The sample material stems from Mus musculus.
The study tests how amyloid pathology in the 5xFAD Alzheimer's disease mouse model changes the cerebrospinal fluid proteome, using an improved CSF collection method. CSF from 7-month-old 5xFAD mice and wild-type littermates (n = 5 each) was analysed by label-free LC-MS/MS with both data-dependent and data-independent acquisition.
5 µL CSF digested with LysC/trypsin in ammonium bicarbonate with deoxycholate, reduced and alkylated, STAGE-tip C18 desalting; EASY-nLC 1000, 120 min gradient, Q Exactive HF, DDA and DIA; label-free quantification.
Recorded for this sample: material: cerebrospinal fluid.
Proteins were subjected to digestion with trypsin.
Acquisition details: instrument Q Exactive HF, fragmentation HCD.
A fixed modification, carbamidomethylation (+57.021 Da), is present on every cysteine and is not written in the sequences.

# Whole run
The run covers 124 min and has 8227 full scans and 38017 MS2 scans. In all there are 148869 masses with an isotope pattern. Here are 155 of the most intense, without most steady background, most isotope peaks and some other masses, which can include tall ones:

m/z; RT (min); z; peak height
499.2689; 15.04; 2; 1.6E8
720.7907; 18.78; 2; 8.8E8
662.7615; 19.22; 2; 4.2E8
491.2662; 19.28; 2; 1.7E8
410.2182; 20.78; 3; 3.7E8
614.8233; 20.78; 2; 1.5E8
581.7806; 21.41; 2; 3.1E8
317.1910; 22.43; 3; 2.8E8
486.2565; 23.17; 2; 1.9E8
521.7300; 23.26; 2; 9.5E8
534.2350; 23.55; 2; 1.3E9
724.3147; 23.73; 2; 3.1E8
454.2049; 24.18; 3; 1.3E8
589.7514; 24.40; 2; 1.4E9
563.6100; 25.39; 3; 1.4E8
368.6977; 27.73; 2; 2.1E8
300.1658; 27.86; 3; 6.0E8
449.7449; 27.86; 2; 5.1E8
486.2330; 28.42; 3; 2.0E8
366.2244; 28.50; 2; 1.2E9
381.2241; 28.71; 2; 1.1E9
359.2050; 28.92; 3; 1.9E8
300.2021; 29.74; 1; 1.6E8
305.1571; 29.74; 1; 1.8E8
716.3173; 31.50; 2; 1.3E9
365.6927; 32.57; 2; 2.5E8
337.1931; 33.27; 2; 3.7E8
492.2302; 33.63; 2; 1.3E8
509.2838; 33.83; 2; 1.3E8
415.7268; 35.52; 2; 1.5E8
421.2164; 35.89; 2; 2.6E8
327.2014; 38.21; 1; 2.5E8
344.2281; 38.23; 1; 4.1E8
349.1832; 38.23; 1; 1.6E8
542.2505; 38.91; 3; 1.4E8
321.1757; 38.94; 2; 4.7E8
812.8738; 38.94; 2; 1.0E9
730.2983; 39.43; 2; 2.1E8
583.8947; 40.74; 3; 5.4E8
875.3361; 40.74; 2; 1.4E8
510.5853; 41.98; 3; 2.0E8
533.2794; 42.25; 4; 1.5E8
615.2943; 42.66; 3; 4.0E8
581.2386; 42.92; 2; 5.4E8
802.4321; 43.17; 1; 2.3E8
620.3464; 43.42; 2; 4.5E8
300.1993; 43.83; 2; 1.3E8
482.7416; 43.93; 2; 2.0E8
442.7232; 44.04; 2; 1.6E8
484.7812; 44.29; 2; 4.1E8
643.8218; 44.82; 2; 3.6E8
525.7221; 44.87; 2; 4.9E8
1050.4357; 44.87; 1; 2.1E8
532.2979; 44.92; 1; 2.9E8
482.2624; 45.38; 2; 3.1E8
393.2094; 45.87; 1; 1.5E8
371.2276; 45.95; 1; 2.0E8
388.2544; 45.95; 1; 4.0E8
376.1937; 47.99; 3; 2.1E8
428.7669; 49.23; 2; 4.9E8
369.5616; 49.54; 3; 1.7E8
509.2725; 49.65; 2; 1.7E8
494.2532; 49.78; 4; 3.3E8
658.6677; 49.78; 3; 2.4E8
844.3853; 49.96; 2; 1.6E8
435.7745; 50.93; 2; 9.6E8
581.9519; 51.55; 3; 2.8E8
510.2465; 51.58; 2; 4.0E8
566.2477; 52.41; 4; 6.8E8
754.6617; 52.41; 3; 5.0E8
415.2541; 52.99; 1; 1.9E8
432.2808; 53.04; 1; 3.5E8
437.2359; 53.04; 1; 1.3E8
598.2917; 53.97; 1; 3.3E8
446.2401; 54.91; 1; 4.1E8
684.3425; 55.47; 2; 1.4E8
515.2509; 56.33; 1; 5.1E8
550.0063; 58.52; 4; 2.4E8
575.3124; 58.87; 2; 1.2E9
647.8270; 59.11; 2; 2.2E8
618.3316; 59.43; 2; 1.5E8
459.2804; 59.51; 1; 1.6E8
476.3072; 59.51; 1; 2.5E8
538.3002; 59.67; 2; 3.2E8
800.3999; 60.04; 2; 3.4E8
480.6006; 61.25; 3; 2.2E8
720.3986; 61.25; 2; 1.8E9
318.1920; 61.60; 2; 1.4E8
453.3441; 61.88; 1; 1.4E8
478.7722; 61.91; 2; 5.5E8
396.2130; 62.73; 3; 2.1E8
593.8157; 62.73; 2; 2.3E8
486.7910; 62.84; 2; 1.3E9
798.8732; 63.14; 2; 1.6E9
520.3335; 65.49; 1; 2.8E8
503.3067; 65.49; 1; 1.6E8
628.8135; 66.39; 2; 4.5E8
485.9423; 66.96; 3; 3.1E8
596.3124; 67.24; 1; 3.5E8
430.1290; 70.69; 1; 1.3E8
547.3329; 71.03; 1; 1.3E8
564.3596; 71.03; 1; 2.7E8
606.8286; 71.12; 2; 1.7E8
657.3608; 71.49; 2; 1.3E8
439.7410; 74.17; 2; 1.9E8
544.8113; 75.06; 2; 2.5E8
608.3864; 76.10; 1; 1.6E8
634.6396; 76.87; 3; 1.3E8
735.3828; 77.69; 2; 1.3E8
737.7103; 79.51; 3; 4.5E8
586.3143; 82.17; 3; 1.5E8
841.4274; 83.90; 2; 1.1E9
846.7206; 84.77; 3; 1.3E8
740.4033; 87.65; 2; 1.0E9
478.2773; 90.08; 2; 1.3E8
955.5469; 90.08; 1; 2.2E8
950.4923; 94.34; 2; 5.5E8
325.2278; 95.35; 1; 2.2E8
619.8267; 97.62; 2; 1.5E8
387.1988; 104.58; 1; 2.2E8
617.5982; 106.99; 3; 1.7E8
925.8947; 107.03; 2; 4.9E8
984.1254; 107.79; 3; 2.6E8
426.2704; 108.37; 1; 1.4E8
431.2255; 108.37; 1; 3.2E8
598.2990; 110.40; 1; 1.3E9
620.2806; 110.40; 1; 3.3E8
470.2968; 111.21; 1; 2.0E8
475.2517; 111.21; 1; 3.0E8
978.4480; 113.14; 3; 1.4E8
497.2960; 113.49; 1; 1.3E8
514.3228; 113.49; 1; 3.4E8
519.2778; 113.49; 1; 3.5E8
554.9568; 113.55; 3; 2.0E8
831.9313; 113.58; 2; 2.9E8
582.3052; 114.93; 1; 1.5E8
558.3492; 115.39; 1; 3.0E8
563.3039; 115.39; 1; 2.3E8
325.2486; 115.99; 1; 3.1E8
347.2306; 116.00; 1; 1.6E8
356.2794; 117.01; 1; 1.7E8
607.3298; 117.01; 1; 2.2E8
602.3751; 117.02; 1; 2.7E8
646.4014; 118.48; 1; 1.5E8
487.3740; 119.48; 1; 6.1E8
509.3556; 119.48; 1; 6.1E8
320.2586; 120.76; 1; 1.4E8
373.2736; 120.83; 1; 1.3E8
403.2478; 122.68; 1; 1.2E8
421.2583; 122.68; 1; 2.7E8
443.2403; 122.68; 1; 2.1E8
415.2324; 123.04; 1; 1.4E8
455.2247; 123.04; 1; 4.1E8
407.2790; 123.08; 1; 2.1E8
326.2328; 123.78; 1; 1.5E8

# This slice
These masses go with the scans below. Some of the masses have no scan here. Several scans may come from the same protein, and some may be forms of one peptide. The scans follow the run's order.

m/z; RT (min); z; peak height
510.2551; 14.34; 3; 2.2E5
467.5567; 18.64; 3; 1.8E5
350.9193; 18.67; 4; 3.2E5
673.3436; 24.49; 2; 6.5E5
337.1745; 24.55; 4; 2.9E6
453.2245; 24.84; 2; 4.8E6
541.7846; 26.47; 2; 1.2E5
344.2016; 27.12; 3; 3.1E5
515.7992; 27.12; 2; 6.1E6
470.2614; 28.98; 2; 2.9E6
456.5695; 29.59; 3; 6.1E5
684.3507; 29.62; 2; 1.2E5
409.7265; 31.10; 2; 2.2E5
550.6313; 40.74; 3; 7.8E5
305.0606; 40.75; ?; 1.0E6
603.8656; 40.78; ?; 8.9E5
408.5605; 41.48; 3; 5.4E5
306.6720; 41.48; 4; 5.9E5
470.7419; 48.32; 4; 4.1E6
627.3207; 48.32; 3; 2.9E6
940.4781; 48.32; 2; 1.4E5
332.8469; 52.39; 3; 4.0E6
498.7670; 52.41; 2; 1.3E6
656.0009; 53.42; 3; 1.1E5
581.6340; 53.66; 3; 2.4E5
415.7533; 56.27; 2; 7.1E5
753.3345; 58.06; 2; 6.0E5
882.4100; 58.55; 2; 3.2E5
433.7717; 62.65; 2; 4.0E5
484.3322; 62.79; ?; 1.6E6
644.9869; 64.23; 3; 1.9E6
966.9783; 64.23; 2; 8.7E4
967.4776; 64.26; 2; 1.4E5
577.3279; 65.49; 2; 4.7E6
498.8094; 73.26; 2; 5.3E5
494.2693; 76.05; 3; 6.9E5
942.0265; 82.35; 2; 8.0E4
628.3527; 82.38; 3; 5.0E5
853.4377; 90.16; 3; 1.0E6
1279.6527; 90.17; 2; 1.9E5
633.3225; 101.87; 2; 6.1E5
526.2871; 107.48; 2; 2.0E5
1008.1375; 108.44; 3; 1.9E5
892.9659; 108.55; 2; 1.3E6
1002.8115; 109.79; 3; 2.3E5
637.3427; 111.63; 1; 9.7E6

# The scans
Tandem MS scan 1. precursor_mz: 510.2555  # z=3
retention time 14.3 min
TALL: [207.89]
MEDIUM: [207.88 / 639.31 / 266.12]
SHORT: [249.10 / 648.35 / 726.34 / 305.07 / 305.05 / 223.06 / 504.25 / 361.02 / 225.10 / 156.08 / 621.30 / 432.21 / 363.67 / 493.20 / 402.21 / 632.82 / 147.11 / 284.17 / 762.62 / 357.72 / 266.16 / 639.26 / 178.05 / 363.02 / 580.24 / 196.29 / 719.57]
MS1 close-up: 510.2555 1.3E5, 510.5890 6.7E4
Likeliest peptide: AGHLTSVHSPEEHK (prob. 90%)
Protein: Neurocan core protein (Ncan, P55066)
What each peak is: 147.11: y1+, 284.17: y2+, 639.31: y5+, 726.34: y6+, 363.67: y6++, 432.21: y7++, 266.12: b3+, 402.21: b8++, 266.16: y2-H2O+, 621.30: y5-H2O+, 648.35: b7-H2O+, 504.25: precursor-H2O+++

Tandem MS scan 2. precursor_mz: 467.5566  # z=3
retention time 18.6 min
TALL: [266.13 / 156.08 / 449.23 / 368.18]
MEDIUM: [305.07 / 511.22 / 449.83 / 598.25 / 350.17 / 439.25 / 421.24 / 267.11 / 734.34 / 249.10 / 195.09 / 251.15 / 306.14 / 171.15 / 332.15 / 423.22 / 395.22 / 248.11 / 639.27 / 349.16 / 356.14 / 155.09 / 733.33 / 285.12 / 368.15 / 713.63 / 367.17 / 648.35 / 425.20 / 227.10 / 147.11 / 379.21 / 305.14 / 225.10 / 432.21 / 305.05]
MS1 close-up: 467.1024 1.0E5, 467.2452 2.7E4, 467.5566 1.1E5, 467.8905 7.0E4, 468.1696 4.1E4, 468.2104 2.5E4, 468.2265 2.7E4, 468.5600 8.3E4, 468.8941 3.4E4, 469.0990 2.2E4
Compared with scan 1, the neutral mass is about 128.10 Da lighter. The peaks in common include that scan's b3+. Moved by the same mass, divided by the ion's charge: scan 1's y2+ to 156.08 (y1+ here), y5+ to 511.22 (y4+ here), y6+ to 598.25 (y5+ here), y7++ to 368.15 (y6++ here).
Likeliest peptide: AGHLTSVHSPEEH (prob. 99%)
Protein: Neurocan core protein (Ncan, P55066)
What each peak is: 156.08: y1+, 285.12: y2+, 511.22: y4+, 598.25: y5+, 368.15: y6++, 266.13: b3+, 379.21: b4+, 267.11: y2-H2O+, 248.11: b3-H2O+, 648.35: b7-H2O+, 356.14: internal PEE

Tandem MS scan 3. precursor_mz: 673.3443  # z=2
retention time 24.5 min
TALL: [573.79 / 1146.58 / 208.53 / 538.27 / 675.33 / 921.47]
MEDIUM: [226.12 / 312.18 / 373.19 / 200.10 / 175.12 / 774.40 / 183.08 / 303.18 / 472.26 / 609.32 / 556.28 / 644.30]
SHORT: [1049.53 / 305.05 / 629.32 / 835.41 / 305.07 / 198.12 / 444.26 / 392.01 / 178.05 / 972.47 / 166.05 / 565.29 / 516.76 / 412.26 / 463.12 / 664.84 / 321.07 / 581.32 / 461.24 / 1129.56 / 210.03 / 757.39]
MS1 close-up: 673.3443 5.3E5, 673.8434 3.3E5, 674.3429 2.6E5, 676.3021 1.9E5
Likeliest peptide: AQPQFVHPEHR (prob. 99%)
Protein: Calsyntenin-1 (Clstn1, Q9EPL2)
What each peak is: 175.12: y1+, 312.18: y2+, 538.27: y4+, 675.33: y5+, 774.40: y6+, 921.47: y7+, 461.24: y7++, 1049.53: y8+, 1146.58: y9+, 573.79: y9++, 200.10: b2+, 516.76: y8-NH3++, 1129.56: y9-NH3+, 629.32: y10-NH3++, 183.08: b2-NH3+, 198.12: internal QP-CO, 226.12: internal QP, 373.19: internal PQF, 472.26: internal PQFV, 609.32: internal PQFVH

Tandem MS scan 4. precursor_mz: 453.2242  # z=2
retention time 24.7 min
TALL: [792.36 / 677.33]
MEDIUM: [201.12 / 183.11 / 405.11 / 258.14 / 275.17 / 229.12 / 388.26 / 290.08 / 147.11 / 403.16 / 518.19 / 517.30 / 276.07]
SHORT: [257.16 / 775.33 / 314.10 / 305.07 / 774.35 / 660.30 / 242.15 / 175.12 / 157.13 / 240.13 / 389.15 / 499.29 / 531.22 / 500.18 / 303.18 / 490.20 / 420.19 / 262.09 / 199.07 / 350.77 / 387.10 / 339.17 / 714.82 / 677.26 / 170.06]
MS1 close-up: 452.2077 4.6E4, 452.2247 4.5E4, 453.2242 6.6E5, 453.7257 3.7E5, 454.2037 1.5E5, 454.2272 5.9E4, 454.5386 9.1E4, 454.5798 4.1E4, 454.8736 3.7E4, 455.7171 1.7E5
Likeliest peptide: LDCELQK (prob. 99%)
Protein: Calsyntenin-1 (Clstn1, Q9EPL2) (or a close relative)
What each peak is: 147.11: y1+, 275.17: y2+, 388.26: y3+, 517.30: y4+, 677.33: y5+, 339.17: y5++, 792.36: y6+, 229.12: b2+, 389.15: b3+, 518.19: b4+, 257.16: y2-H2O+, 258.14: y2-NH3+, 499.29: y4-H2O+, 660.30: y5-NH3+, 774.35: y6-H2O+, 775.33: y6-NH3+, 500.18: b4-H2O+, 201.12: a2+, 490.20: a4+, 242.15: internal LQ, 262.09: internal CE-CO, 276.07: internal DC, 290.08: internal CE, 387.10: internal DCE-H2O, 403.16: internal CEL, 405.11: internal DCE, 531.22: internal CELQ

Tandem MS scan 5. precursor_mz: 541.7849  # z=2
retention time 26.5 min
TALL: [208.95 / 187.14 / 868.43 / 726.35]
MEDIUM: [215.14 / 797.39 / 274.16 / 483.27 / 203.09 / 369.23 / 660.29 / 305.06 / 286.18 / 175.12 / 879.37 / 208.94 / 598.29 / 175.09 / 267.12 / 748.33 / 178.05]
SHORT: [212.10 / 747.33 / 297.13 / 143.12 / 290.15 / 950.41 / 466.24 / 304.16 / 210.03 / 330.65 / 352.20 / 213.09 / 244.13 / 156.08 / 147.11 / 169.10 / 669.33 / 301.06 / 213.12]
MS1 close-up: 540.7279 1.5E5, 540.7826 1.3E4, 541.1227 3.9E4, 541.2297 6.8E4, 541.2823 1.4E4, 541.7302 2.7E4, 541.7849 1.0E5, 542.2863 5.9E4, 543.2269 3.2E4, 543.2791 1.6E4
Likeliest peptide: TLAAGADNPPR (prob. 99%)
Protein: Four-jointed box protein 1 (Fjx1, Q8BQB4)
What each peak is: 175.12: y1+, 369.23: y3+, 483.27: y4+, 598.29: y5+, 669.33: y6+, 726.35: y7+, 797.39: y8+, 868.43: y9+, 215.14: b2+, 286.18: b3+, 352.20: y3-NH3+, 466.24: y4-NH3+, 187.14: a2+, 212.10: internal NP

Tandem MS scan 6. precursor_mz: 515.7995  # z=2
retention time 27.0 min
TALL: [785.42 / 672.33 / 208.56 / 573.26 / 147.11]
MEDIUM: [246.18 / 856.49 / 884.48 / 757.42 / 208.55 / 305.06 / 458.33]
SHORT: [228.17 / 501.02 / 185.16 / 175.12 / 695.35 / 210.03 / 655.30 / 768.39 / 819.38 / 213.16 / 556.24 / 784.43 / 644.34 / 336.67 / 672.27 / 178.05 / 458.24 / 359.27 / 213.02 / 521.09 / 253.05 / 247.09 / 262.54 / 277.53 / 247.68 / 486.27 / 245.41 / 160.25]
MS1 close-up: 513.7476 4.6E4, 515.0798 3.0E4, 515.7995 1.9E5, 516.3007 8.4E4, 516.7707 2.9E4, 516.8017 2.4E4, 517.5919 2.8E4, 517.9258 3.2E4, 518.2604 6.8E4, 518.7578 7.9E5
Likeliest peptide: RATEDVLVK (prob. 99%)
Protein: Calsyntenin-1 (Clstn1, Q9EPL2)
What each peak is: 147.11: y1+, 246.18: y2+, 359.27: y3+, 458.33: y4+, 458.24: b4+, 573.26: b5+, 672.33: b6+, 336.67: b6++, 785.42: b7+, 884.48: b8+, 228.17: y2-H2O+, 556.24: b5-NH3+, 655.30: b6-NH3+, 768.39: b7-NH3+, 644.34: a6+, 757.42: a7+, 856.49: a8+, 185.16: internal VL-CO, 213.16: internal VL

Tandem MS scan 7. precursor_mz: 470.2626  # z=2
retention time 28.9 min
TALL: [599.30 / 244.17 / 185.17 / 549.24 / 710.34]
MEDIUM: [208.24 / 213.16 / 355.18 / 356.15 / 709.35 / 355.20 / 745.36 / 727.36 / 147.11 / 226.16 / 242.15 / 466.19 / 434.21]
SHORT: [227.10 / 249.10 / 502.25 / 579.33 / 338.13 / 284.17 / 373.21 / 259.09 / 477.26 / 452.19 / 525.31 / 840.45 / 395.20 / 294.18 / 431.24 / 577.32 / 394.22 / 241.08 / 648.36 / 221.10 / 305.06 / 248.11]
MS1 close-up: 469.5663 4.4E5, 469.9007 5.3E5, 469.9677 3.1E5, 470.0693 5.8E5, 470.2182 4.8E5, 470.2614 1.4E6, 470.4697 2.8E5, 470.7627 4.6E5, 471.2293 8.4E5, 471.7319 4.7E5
Likeliest peptide: VLQPEEPK (prob. 99%)
Protein: Calsyntenin-1 (Clstn1, Q9EPL2)
What each peak is: 147.11: y1+, 244.17: y2+, 373.21: y3+, 502.25: y4+, 599.30: y5+, 727.36: y6+, 840.45: y7+, 213.16: b2+, 226.16: y2-H2O+, 355.20: y3-H2O+, 709.35: y6-H2O+, 710.34: y6-NH3+, 355.18: y6-H2O++, 185.17: a2+, 227.10: internal PE, 241.08: internal EE-H2O, 242.15: internal LQ, 259.09: internal EE, 338.13: internal PEE-H2O, 356.15: internal PEE

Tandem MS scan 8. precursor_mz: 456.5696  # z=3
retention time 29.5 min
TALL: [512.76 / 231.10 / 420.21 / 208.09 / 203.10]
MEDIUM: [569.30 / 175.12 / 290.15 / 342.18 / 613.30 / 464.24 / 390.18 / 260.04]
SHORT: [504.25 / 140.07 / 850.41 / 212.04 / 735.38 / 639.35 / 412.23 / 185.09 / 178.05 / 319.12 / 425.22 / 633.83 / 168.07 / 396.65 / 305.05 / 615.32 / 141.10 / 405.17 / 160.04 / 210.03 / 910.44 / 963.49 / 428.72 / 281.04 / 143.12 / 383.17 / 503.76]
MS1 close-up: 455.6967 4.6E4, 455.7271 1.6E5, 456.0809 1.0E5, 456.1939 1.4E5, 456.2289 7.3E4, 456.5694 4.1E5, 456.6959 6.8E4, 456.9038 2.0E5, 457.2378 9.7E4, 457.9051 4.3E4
Likeliest peptide: TELPASRPPEDR (prob. 99%)
Protein: Four-jointed box protein 1 (Fjx1, Q8BQB4)
What each peak is: 175.12: y1+, 290.15: y2+, 613.30: y5+, 428.72: y7++, 464.24: y8++, 512.76: y9++, 342.18: y9+++, 569.30: y10++, 633.83: y11++, 231.10: b2+, 420.21: y7-NH3++, 910.44: y8-NH3+, 503.76: y9-H2O++, 504.25: y9-NH3++, 203.10: a2+, 412.23: internal PASR

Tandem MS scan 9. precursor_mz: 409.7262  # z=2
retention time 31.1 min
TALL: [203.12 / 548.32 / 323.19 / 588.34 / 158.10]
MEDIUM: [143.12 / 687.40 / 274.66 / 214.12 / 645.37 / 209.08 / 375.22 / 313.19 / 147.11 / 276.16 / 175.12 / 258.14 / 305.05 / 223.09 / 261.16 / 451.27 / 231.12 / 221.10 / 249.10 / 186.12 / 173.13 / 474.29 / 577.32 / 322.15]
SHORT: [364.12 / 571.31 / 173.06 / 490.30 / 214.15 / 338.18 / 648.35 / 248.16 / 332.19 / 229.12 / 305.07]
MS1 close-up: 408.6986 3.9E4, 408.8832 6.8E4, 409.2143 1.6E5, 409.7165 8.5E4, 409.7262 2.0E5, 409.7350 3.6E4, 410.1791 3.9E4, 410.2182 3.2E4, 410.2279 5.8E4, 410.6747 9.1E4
Likeliest peptide: MVNVVEK (prob. 99%)
Protein: Neuroendocrine convertase 1 (Pcsk1, P63239)
What each peak is: 147.11: y1+, 276.16: y2+, 375.22: y3+, 474.29: y4+, 588.34: y5+, 687.40: y6+, 231.12: b2+, 258.14: y2-H2O+, 571.31: y5-NH3+, 203.12: a2+, 313.19: internal VNV

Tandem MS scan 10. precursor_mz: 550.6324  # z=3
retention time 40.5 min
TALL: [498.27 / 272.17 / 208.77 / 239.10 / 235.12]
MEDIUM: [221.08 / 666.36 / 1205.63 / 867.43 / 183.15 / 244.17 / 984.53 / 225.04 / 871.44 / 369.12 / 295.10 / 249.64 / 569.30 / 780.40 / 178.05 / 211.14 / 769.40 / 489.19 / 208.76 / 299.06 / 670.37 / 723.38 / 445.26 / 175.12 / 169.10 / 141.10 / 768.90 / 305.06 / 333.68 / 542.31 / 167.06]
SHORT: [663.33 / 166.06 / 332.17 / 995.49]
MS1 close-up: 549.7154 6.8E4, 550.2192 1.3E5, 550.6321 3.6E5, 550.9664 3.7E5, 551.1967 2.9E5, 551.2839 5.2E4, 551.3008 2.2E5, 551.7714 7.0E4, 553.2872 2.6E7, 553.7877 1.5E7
Likeliest peptide: LPPHPIQSGGPAPEPR (prob. 99%)
Protein: Four-jointed box protein 1 (Fjx1, Q8BQB4)
What each peak is: 175.12: y1+, 272.17: y2+, 498.27: y4+, 249.64: y4++, 569.30: y5+, 666.36: y6+, 333.68: y6++, 723.38: y7+, 780.40: y8+, 867.43: y9+, 995.49: y10+, 1205.63: y12+, 768.90: y15++, 211.14: b2+, 445.26: b4+, 542.31: b5+, 984.53: b10+, 663.33: y13-NH3++, 183.15: a2+, 141.10: internal PA-CO, 169.10: internal PA, 235.12: internal PH, 332.17: internal PPH, 670.37: internal PPHPIQ, 769.40: y15++ M+1

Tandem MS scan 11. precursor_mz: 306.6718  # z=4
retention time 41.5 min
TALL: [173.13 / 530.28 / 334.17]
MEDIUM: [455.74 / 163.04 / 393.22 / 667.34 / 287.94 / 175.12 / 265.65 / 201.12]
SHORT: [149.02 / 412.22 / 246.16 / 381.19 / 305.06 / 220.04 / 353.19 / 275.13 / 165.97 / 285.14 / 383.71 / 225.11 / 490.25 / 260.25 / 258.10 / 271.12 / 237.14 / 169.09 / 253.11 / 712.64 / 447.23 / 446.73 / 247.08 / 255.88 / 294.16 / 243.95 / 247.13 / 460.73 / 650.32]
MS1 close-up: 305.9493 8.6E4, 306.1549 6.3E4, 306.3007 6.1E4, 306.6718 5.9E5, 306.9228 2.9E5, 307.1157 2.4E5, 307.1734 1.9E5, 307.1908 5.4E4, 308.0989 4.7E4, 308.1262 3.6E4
Likeliest peptide: ISLSGVHHFAR (prob. 99%)
Protein: Calsyntenin-1 (Clstn1, Q9EPL2)
What each peak is: 175.12: y1+, 246.16: y2+, 393.22: y3+, 530.28: y4+, 265.65: y4++, 667.34: y5+, 334.17: y5++, 383.71: y6++, 412.22: y7++, 455.74: y8++, 201.12: b2+, 650.32: y5-NH3+, 446.73: y8-H2O++, 173.13: a2+, 237.14: internal VH, 247.13: internal HH-CO, 275.13: internal HH, 285.14: internal HF, 294.16: internal GVH, 381.19: internal SGVH, 447.23: y8-H2O++ M+1

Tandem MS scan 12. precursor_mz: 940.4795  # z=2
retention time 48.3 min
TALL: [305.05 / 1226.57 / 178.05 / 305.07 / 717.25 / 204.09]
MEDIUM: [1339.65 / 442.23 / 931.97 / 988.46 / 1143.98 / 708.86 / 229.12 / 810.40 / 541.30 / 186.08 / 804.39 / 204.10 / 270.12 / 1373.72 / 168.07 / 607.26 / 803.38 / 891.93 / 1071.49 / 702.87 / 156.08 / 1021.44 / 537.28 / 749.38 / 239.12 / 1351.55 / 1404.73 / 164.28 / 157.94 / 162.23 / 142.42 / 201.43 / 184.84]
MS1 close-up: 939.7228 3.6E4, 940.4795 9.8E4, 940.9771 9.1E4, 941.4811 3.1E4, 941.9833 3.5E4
Likeliest peptide: VEVNVIHTANPVEHANH (prob. 99%)
Protein: Calsyntenin-1 (Clstn1, Q9EPL2)
What each peak is: 156.08: y1+, 270.12: y2+, 607.26: y5+, 803.38: y7+, 988.46: y9+, 1226.57: y11+, 1339.65: y12+, 229.12: b2+, 442.23: b4+, 541.30: b5+, 1071.49: y10-H2O+, 931.97: precursor-NH3++

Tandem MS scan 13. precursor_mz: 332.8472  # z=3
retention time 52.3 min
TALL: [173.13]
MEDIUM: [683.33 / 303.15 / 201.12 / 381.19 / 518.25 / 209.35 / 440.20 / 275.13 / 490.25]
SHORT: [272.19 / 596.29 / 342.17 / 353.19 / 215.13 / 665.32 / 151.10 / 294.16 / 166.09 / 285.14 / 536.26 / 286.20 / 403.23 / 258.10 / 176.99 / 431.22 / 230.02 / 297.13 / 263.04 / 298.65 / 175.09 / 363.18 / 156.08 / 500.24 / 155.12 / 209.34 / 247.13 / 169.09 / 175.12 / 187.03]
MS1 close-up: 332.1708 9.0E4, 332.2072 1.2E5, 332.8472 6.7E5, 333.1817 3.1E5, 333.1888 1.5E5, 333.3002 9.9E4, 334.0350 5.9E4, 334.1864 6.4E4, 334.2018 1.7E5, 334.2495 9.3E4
Relative to scan 11, this peptide measures about 227.14 Da lighter. The peaks in common include that scan's b2+. Shifted by that mass, divided by the ion's charge: scan 11's y3+ to 166.09 (y1+ here), y4+ to 303.15 (y2+ here), y5+ to 440.20 (y3+ here), y7++ to 298.65 (y5++ here), y8++ to 342.17 (y6++ here).
Likeliest peptide: ISLSGVHHF (prob. 99%)
Protein: Calsyntenin-1 (Clstn1, Q9EPL2)
What each peak is: 166.09: y1+, 303.15: y2+, 440.20: y3+, 596.29: y5+, 298.65: y5++, 683.33: y6+, 342.17: y6++, 201.12: b2+, 285.14: y2-H2O+, 665.32: y6-H2O+, 173.13: a2+, 247.13: internal HH-CO, 275.13: internal HH, 294.16: internal GVH, 381.19: internal SGVH, 431.22: internal GVHH

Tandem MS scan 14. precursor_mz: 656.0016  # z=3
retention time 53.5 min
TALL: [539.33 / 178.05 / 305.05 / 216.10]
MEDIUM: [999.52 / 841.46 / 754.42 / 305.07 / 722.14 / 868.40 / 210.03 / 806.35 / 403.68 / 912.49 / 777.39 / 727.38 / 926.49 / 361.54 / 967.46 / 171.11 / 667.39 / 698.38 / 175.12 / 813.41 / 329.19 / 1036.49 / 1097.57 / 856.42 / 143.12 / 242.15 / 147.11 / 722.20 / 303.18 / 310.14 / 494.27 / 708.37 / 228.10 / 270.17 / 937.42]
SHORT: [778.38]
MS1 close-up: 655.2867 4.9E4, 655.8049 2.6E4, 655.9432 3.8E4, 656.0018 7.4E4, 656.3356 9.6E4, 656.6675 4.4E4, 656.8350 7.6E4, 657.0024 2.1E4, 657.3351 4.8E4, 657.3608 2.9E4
Likeliest peptide: VASVHVDCVSASSQPLGPR (prob. 99%)
Protein: Collagen alpha-1(XVI) chain (Col16a1, Q8BLX7)
What each peak is: 175.12: y1+, 329.19: y3+, 539.33: y5+, 270.17: y5++, 667.39: y6+, 754.42: y7+, 841.46: y8+, 912.49: y9+, 999.52: y10+, 171.11: b2+, 494.27: b5+, 708.37: b7+, 868.40: b8+, 967.46: b9+, 1036.49: b10-H2O+, 143.12: a2+, 216.10: internal SQ

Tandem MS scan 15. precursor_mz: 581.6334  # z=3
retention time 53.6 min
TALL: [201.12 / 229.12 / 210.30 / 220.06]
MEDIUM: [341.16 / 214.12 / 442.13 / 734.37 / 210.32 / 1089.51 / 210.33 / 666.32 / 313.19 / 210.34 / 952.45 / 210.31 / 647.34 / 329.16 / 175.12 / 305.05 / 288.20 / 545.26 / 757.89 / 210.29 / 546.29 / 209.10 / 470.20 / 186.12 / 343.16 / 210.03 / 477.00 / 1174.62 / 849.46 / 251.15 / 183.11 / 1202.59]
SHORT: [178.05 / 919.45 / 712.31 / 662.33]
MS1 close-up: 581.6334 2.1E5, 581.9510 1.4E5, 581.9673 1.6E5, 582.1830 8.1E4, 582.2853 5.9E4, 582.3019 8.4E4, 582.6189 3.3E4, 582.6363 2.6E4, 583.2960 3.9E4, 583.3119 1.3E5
Compared with scan 12, this peptide measures about 137.07 Da lighter. Recurring here: scan 12's b2+. Shifted by that mass: scan 12's y5+ to 470.20 (y4+ here), y7+ to 666.32 (y6+ here), y11+ to 1089.51 (y10+ here), y12+ to 1202.59 (y11+ here).
Likeliest peptide: VEVNVIHTANPVEHAN (prob. 99%)
Protein: Calsyntenin-1 (Clstn1, Q9EPL2)
What each peak is: 341.16: y3+, 470.20: y4+, 666.32: y6+, 952.45: y9+, 1089.51: y10+, 545.26: y10++, 1202.59: y11+, 757.89: y14++, 229.12: b2+, 1174.62: b11+, 201.12: a2+, 313.19: internal VNV, 343.16: internal EVN

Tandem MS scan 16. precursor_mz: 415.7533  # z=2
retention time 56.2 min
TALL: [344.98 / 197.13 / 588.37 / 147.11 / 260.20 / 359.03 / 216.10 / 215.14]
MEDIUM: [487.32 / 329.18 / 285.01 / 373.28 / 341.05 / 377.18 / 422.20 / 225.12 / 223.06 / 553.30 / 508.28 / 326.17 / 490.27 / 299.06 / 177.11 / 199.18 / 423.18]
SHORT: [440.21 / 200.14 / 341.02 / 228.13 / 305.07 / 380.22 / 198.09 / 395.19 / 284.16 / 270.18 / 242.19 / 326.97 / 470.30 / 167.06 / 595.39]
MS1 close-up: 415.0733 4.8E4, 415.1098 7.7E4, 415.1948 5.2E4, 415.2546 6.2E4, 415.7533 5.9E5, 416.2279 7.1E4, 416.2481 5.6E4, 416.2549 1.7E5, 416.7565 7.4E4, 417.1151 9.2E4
Likeliest peptide: ELTNILK (prob. 98%)
Protein: Transforming growth factor-beta-induced protein ig-h3 (Tgfbi, P82198) (or a close relative)
What each peak is: 147.11: y1+, 260.20: y2+, 373.28: y3+, 487.32: y4+, 588.37: y5+, 242.19: y2-H2O+, 470.30: y4-NH3+, 225.12: b2-H2O+, 326.17: b3-H2O+, 440.21: b4-H2O+, 553.30: b5-H2O+, 215.14: a2+, 329.18: internal LTN

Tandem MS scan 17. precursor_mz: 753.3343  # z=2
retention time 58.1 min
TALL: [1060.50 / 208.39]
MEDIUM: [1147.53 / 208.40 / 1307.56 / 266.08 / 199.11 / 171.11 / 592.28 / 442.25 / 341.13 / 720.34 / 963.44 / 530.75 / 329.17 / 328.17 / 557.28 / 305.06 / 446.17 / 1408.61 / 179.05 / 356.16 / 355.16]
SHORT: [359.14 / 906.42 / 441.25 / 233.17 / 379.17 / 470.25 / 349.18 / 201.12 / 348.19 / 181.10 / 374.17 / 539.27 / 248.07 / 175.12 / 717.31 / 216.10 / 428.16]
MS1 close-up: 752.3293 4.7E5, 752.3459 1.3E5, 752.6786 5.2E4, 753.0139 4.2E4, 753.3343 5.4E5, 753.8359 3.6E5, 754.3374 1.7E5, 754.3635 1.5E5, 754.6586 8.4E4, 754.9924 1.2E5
Likeliest peptide: PTCSPGWQGWSSR (prob. 99%)
Protein: Calsyntenin-1 (Clstn1, Q9EPL2)
What each peak is: 175.12: y1+, 349.18: y3+, 592.28: y5+, 720.34: y6+, 906.42: y7+, 963.44: y8+, 1060.50: y9+, 530.75: y9++, 1147.53: y10+, 1307.56: y11+, 1408.61: y12+, 199.11: b2+, 359.14: b3+, 446.17: b4+, 181.10: b2-H2O+, 341.13: b3-H2O+, 428.16: b4-H2O+, 171.11: a2+, 248.07: internal CS

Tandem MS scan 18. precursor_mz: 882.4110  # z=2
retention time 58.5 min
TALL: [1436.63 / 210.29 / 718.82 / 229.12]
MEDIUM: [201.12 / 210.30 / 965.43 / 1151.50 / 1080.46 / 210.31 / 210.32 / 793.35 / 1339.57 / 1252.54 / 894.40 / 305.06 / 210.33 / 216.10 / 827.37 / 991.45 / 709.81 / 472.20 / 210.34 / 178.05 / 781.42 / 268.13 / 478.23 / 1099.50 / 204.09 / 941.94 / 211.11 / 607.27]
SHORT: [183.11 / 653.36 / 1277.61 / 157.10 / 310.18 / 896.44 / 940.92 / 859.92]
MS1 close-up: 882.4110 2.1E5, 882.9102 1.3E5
Likeliest peptide: EVVPSTADATWESESR (prob. 99%)
Protein: Neurocan core protein (Ncan, P55066)
What each peak is: 478.23: y4+, 607.27: y5+, 793.35: y6+, 894.40: y7+, 965.43: y8+, 1080.46: y9+, 1151.50: y10+, 1252.54: y11+, 1339.57: y12+, 1436.63: y13+, 718.82: y13++, 229.12: b2+, 709.81: y13-H2O++, 211.11: b2-H2O+, 310.18: b3-H2O+, 201.12: a2+, 472.20: internal PSTAD

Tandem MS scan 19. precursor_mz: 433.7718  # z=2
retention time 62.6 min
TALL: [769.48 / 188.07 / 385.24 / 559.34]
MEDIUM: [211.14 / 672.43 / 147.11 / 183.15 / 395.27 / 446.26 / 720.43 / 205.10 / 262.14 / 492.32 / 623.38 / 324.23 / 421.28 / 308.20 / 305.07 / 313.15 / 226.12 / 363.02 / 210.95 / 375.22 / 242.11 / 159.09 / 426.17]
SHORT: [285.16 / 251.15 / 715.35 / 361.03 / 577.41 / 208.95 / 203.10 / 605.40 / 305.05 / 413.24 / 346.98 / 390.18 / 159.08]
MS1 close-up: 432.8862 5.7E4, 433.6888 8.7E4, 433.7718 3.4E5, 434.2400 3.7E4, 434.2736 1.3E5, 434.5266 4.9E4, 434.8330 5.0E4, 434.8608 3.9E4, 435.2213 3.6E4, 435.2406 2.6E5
Likeliest peptide: PPLIALDK (prob. 99%)
Protein: Calsyntenin-1 (Clstn1, Q9EPL2)
What each peak is: 147.11: y1+, 262.14: y2+, 375.22: y3+, 446.26: y4+, 559.34: y5+, 672.43: y6+, 769.48: y7+, 385.24: y7++, 308.20: b3+, 421.28: b4+, 492.32: b5+, 605.40: b6+, 720.43: b7+, 577.41: a6+, 183.15: internal PL-CO, 211.14: internal PL, 324.23: internal PLI, 395.27: internal PLIA, 413.24: internal IALD, 623.38: internal PLIALD

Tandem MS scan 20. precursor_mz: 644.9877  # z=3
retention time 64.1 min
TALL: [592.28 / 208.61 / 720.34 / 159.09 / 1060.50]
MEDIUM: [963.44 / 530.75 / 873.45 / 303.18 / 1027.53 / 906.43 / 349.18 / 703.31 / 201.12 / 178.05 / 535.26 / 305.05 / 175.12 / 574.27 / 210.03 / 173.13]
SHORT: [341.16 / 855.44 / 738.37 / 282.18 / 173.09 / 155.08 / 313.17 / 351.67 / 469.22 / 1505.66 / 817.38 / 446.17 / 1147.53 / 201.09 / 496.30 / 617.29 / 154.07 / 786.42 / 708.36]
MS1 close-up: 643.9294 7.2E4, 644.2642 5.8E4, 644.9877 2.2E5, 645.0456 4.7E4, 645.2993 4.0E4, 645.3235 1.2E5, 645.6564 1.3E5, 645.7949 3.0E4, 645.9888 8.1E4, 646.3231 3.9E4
Relative to scan 17, the neutral mass is about 427.29 Da heavier. Recurring here: scan 17's y3+, y5+, y6+, y7+, y8+, y9+, y9++ and y10+. Shifted by that mass: scan 17's b3+ to 786.42 (b7+ here), b4+ to 873.45 (b8+ here).
Likeliest peptide: ISVKPTCSPGWQGWSSR (prob. 99%)
Protein: Calsyntenin-1 (Clstn1, Q9EPL2)
What each peak is: 175.12: y1+, 349.18: y3+, 535.26: y4+, 592.28: y5+, 720.34: y6+, 906.43: y7+, 963.44: y8+, 1060.50: y9+, 530.75: y9++, 1147.53: y10+, 574.27: y10++, 1505.66: y13+, 817.38: y14++, 201.12: b2+, 786.42: b7+, 873.45: b8+, 1027.53: b10+, 703.31: y6-NH3+, 351.67: y6-H2O++, 282.18: b3-H2O+, 855.44: b8-H2O+, 173.13: a2+, 155.08: internal PG, 341.16: internal PGW, 446.17: internal PTCS, 469.22: internal PGWQ, 159.09: Imm-W

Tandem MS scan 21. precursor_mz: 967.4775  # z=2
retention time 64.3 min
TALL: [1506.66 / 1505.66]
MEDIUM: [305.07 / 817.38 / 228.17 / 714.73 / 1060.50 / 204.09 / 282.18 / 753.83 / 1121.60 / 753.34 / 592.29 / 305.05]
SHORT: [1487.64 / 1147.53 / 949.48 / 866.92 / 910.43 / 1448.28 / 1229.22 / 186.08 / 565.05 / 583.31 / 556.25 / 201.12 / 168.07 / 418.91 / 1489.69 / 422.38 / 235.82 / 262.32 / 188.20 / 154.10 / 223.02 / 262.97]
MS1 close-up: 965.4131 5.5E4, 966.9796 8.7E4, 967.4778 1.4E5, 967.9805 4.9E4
Likeliest peptide: ISVKPTCSPGWQGWSSR with an M+1 precursor (prob. 90%)
Protein: Calsyntenin-1 (Clstn1, Q9EPL2)
What each peak is: 592.29: y5+, 1060.50: y9+, 1147.53: y10+, 1505.66: y13+, 753.34: y13++, 817.38: y14++, 866.92: y15++, 910.43: y16++, 201.12: b2+, 1487.64: y13-H2O+, 282.18: b3-H2O+, 753.83: y13++ M+1, 1506.66: y13+ M+1

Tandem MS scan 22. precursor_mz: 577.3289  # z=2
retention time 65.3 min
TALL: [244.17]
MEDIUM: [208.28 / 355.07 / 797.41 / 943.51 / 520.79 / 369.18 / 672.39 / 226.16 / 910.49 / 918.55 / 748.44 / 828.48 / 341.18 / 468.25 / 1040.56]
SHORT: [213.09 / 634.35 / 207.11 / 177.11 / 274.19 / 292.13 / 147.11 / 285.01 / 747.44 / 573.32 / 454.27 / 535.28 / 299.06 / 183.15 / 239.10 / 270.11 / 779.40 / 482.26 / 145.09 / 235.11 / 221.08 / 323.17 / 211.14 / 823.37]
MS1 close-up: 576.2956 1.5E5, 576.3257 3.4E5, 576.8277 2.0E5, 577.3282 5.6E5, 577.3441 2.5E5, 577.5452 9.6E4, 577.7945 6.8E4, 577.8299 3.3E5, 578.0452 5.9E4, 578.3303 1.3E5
Likeliest peptide: IPDGVVTLDPK (prob. 99%)
Protein: Calsyntenin-1 (Clstn1, Q9EPL2)
What each peak is: 147.11: y1+, 244.17: y2+, 573.32: y5+, 672.39: y6+, 828.48: y8+, 943.51: y9+, 1040.56: y10+, 520.79: y10++, 211.14: b2+, 482.26: b5+, 910.49: b9+, 226.16: y2-H2O+, 341.18: y3-H2O+, 454.27: y4-H2O+, 183.15: a2+, 213.09: internal PD, 270.11: internal PDG, 369.18: internal PDGV, 468.25: internal PDGVV

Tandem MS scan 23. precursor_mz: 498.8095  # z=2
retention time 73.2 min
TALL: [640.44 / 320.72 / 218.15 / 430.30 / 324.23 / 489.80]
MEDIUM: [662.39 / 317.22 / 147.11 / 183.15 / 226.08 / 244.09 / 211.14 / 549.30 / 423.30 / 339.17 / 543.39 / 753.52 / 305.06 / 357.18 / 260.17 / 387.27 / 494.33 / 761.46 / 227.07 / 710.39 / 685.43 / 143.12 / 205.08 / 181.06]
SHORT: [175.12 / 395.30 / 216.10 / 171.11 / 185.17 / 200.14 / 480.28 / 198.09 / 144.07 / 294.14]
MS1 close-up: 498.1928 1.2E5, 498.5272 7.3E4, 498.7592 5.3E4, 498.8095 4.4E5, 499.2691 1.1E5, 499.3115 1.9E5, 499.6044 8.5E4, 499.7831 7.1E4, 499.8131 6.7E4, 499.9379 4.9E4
Likeliest peptide: QDLPILVAK (prob. 99%)
Protein: Neurocan core protein (Ncan, P55066)
What each peak is: 147.11: y1+, 218.15: y2+, 317.22: y3+, 430.30: y4+, 543.39: y5+, 640.44: y6+, 320.72: y6++, 753.52: y7+, 244.09: b2+, 357.18: b3+, 200.14: y2-H2O+, 226.08: b2-H2O+, 227.07: b2-NH3+, 339.17: b3-H2O+, 549.30: b5-H2O+, 662.39: b6-H2O+, 761.46: b7-H2O+, 216.10: a2+, 489.80: precursor-H2O++, 143.12: internal VA-CO, 171.11: internal VA, 183.15: internal LP-CO, 211.14: internal LP, 324.23: internal LPI, 423.30: internal PILV, 494.33: internal PILVA

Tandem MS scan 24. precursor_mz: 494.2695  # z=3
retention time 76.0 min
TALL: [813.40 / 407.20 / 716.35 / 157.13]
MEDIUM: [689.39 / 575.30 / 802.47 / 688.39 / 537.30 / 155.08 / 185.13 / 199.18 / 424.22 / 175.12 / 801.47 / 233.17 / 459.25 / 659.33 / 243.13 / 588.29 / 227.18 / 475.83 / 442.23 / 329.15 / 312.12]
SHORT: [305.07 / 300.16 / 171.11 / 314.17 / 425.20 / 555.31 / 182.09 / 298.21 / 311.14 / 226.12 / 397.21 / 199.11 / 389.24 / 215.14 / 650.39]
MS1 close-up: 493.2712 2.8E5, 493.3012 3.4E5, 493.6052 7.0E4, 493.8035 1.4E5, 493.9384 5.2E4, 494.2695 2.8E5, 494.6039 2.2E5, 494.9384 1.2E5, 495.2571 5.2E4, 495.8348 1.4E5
Likeliest peptide: QAELLLPGAEFHR (prob. 99%)
Protein: Tripeptidyl-peptidase 1 (Tpp1, O89023)
What each peak is: 175.12: y1+, 459.25: y3+, 588.29: y4+, 659.33: y5+, 716.35: y6+, 813.40: y7+, 407.20: y7++, 329.15: b3+, 442.23: b4+, 555.31: b5+, 182.09: b2-H2O+, 311.14: b3-H2O+, 312.12: b3-NH3+, 424.22: b4-H2O+, 425.20: b4-NH3+, 537.30: b5-H2O+, 650.39: b6-H2O+, 155.08: internal PG, 199.18: internal LL-CO, 215.14: internal EL-CO, 226.12: internal PGA, 227.18: internal LL, 243.13: internal EL, 314.17: internal AEL

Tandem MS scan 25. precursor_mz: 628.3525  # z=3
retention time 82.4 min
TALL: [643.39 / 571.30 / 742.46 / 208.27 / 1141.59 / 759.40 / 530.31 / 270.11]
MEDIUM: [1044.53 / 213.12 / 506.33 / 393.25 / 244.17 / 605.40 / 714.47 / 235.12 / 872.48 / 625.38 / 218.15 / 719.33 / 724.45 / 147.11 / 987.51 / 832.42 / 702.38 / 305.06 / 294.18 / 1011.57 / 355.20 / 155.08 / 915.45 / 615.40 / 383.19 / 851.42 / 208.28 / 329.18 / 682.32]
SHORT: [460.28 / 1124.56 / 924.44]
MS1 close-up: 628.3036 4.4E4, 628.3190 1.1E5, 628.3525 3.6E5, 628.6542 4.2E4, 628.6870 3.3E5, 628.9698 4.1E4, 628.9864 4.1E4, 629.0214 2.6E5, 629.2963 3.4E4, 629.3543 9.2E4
Likeliest peptide: HPPVVLVPGDLGNQLEAK (prob. 99%)
Protein: Lysosomal phospholipase A and acyltransferase (Pla2g15, Q8VEB4)
What each peak is: 147.11: y1+, 218.15: y2+, 460.28: y4+, 702.38: y6+, 759.40: y7+, 872.48: y8+, 987.51: y9+, 1044.53: y10+, 1141.59: y11+, 571.30: y11++, 235.12: b2+, 530.31: b5+, 643.39: b6+, 742.46: b7+, 1011.57: b10+, 329.18: y3-H2O+, 1124.56: y11-NH3+, 625.38: b6-H2O+, 724.45: b7-H2O+, 615.40: a6+, 714.47: a7+, 155.08: internal PG, 270.11: internal PGD, 294.18: internal PPV, 383.19: internal PGDL, 393.25: internal PPVV, 506.33: internal PPVVL, 605.40: internal PPVVLV

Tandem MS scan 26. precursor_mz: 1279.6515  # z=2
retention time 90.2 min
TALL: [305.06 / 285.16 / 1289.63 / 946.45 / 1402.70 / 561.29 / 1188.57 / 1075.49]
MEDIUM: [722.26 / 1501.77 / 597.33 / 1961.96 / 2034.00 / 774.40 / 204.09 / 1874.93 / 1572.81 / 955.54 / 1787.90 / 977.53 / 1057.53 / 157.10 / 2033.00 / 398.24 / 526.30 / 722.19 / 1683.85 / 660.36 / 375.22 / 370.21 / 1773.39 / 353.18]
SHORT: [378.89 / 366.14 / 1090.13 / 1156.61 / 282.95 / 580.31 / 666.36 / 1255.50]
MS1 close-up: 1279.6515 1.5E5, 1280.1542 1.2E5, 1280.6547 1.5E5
Likeliest peptide: GVQIQASSSQAVLTLEGDNVGELDK (prob. 99%)
Protein: Calsyntenin-1 (Clstn1, Q9EPL2)
What each peak is: 375.22: y3+, 561.29: y5+, 660.36: y6+, 774.40: y7+, 946.45: y9+, 1075.49: y10+, 1188.57: y11+, 1289.63: y12+, 1402.70: y13+, 1501.77: y14+, 1572.81: y15+, 1787.90: y17+, 1874.93: y18+, 1961.96: y19+, 2033.00: y20+, 157.10: b2+, 285.16: b3+, 398.24: b4+, 526.30: b5+, 597.33: b6+, 1057.53: b11+, 1683.85: y16-NH3+, 580.31: b6-NH3+, 666.36: b7-H2O+, 370.21: internal QIQ, 2034.00: y20+ M+1

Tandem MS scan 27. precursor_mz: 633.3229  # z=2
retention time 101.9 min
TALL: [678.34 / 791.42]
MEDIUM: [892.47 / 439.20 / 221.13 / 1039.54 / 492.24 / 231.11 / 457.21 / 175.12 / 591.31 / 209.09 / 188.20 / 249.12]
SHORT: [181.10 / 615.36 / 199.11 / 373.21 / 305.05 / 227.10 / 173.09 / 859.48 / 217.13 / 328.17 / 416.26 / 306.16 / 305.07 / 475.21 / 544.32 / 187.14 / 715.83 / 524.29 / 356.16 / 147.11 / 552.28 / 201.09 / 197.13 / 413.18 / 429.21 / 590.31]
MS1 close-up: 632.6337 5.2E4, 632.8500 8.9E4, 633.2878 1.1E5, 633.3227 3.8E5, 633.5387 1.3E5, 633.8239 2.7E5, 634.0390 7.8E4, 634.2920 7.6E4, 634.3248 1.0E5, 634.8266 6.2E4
Likeliest peptide: EPFTISVWMR (prob. 99%)
Protein: Calsyntenin-1 (Clstn1, Q9EPL2)
What each peak is: 175.12: y1+, 306.16: y2+, 492.24: y3+, 591.31: y4+, 678.34: y5+, 791.42: y6+, 892.47: y7+, 1039.54: y8+, 227.10: b2+, 209.09: b2-H2O+, 356.16: b3-H2O+, 457.21: b4-H2O+, 199.11: a2+, 221.13: internal FT-CO, 231.11: internal FT-H2O, 249.12: internal FT

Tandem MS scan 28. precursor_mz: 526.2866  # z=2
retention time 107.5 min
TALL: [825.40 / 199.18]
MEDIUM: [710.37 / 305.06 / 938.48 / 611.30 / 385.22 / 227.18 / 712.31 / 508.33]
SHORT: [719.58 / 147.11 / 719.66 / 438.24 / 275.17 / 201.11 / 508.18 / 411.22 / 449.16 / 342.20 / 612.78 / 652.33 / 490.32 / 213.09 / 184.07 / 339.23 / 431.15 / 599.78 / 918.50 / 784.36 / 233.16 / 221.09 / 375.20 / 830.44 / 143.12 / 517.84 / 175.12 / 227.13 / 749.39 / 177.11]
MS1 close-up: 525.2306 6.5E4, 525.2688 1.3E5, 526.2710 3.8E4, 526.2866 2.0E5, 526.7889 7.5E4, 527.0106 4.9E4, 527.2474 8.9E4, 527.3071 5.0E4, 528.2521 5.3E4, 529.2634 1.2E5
Likeliest peptide: LIDVIERR and a potassium ion in place of a proton (+37.956 Da), position not fixed by the fragments (prob. 80%); LLDITGEYK (prob. 5%)
More than one peptide fits the precursor and some of the fragments.
Protein: Golgi-associated kinase 1B (Gask1b, Q3UPI1), if the peptide is right
What each peak is for the first candidate: 175.12: y1+, 611.30: y4+, 710.37: y5+, 825.40: y6+, 938.48: y7+, 227.18: b2+, 342.20: b3+, 199.18: a2+

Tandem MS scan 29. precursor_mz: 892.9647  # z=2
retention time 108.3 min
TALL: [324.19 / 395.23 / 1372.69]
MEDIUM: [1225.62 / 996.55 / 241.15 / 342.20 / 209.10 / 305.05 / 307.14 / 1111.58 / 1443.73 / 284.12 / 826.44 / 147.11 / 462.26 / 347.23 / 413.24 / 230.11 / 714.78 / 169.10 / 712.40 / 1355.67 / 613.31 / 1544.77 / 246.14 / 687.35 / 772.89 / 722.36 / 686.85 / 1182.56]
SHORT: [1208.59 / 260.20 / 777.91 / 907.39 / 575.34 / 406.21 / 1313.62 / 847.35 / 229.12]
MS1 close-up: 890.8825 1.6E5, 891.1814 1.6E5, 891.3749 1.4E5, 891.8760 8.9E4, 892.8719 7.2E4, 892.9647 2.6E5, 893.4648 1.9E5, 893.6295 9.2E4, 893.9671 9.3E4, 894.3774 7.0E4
Likeliest peptide: no reliable match

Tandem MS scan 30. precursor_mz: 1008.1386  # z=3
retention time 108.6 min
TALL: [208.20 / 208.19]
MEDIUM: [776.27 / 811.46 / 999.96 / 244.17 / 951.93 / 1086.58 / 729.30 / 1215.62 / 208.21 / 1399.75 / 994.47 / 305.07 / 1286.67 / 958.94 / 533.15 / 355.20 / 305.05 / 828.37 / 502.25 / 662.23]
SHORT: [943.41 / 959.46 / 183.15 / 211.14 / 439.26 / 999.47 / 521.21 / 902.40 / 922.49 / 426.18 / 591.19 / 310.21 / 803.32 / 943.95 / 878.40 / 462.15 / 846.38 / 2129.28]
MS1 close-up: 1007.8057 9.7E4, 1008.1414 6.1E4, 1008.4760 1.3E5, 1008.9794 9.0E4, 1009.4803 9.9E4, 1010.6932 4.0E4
Likeliest peptide: unknown

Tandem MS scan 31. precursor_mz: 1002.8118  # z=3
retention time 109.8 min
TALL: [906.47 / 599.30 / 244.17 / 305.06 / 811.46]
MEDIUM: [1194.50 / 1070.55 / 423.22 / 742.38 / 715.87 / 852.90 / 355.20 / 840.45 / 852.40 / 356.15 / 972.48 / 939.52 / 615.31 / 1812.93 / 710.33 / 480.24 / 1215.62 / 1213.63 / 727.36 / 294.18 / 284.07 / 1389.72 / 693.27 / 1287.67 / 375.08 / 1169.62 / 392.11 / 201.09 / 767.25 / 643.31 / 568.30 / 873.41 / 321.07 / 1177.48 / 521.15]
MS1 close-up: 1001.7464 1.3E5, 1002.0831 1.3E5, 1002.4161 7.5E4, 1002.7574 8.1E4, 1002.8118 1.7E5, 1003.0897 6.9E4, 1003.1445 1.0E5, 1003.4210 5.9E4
Likeliest peptide: CFNEAACIEVPPVEGYVMVLQPEEPK with an M+1 precursor (prob. 90%)
Protein: Calsyntenin-1 (Clstn1, Q9EPL2)
What each peak is: 244.17: y2+, 599.30: y5+, 727.36: y6+, 840.45: y7+, 939.52: y8+, 1070.55: y9+, 1169.62: y10+, 1389.72: y12+, 906.47: y16++, 693.27: b6+, 1194.50: b10+, 355.20: y3-H2O+, 710.33: y6-NH3+, 201.09: internal EA, 294.18: internal VPP, 356.15: internal PEE, 423.22: internal EVPP, 480.24: internal PPVEG, 643.31: internal PPVEGY

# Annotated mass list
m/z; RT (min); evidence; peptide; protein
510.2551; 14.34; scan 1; AGHLTSVHSPEEHK; Ncan
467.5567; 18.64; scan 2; AGHLTSVHSPEEH; Ncan
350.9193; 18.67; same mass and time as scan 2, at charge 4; AGHLTSVHSPEEH; Ncan
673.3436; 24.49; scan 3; AQPQFVHPEHR; Clstn1
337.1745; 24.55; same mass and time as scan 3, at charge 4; AQPQFVHPEHR; Clstn1
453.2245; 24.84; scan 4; LDCELQK; Clstn1 (or a close relative)
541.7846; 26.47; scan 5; TLAAGADNPPR; Fjx1
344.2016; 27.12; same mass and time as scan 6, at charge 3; RATEDVLVK; Clstn1
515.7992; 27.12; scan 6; RATEDVLVK; Clstn1
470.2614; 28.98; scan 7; VLQPEEPK; Clstn1
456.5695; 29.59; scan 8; TELPASRPPEDR; Fjx1
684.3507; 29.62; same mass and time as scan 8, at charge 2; TELPASRPPEDR; Fjx1
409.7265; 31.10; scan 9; MVNVVEK; Pcsk1
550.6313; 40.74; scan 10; LPPHPIQSGGPAPEPR; Fjx1
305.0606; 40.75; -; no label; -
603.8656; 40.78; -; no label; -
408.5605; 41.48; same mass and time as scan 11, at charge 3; ISLSGVHHFAR; Clstn1
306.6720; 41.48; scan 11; ISLSGVHHFAR; Clstn1
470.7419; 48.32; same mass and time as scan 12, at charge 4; VEVNVIHTANPVEHANH; Clstn1
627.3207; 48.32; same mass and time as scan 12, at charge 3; VEVNVIHTANPVEHANH; Clstn1
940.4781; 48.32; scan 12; VEVNVIHTANPVEHANH; Clstn1
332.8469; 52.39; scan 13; ISLSGVHHF; Clstn1
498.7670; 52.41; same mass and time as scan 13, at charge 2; ISLSGVHHF; Clstn1
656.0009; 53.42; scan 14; VASVHVDCVSASSQPLGPR; Col16a1
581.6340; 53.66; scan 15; VEVNVIHTANPVEHAN; Clstn1
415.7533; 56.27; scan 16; ELTNILK; Tgfbi (or a close relative)
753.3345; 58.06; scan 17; PTCSPGWQGWSSR; Clstn1
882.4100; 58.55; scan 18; EVVPSTADATWESESR; Ncan
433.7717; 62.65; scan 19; PPLIALDK; Clstn1
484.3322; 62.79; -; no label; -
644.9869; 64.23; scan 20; ISVKPTCSPGWQGWSSR; Clstn1
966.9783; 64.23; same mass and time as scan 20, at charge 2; ISVKPTCSPGWQGWSSR; Clstn1
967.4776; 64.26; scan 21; ISVKPTCSPGWQGWSSR with an M+1 precursor; Clstn1
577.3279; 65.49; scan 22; IPDGVVTLDPK; Clstn1
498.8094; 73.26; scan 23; QDLPILVAK; Ncan
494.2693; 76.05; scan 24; QAELLLPGAEFHR; Tpp1
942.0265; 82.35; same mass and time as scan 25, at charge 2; HPPVVLVPGDLGNQLEAK; Pla2g15
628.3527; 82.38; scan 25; HPPVVLVPGDLGNQLEAK; Pla2g15
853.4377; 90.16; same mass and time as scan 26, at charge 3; GVQIQASSSQAVLTLEGDNVGELDK; Clstn1
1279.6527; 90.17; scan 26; GVQIQASSSQAVLTLEGDNVGELDK; Clstn1
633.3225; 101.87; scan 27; EPFTISVWMR; Clstn1
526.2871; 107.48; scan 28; LIDVIERR + a potassium ion in place of a proton (+37.956 Da) (site open) (uncertain); Gask1b, if the peptide is right
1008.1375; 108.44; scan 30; no label; -
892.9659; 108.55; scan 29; no label; -
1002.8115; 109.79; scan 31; CFNEAACIEVPPVEGYVMVLQPEEPK with an M+1 precursor; Clstn1
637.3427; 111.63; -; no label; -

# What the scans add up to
- Scans 1, 2, 18 and 23: 4 peptides of Neurocan core protein (Ncan, P55066). These scans cover residues 88-96, 829-844 and 1072-1085 of its 1268 residues.
- Scans 3, 4, 6, 7, 11, 12, 13, 15, 17, 19, 20, 21, 22, 26, 27 and 31: 15 peptides of Calsyntenin-1 (Clstn1, Q9EPL2). These scans cover residues 57-64, 116-122, 246-271, 373-393, 576-600, 629-665, 808-824 and 827-837 of its 979 residues. 1 of the peptides could also come from a close relative.
- Scans 5, 8 and 10: 3 peptides of Four-jointed box protein 1 (Fjx1, Q8BQB4). These scans cover residues 34-61 and 85-95 of its 450 residues.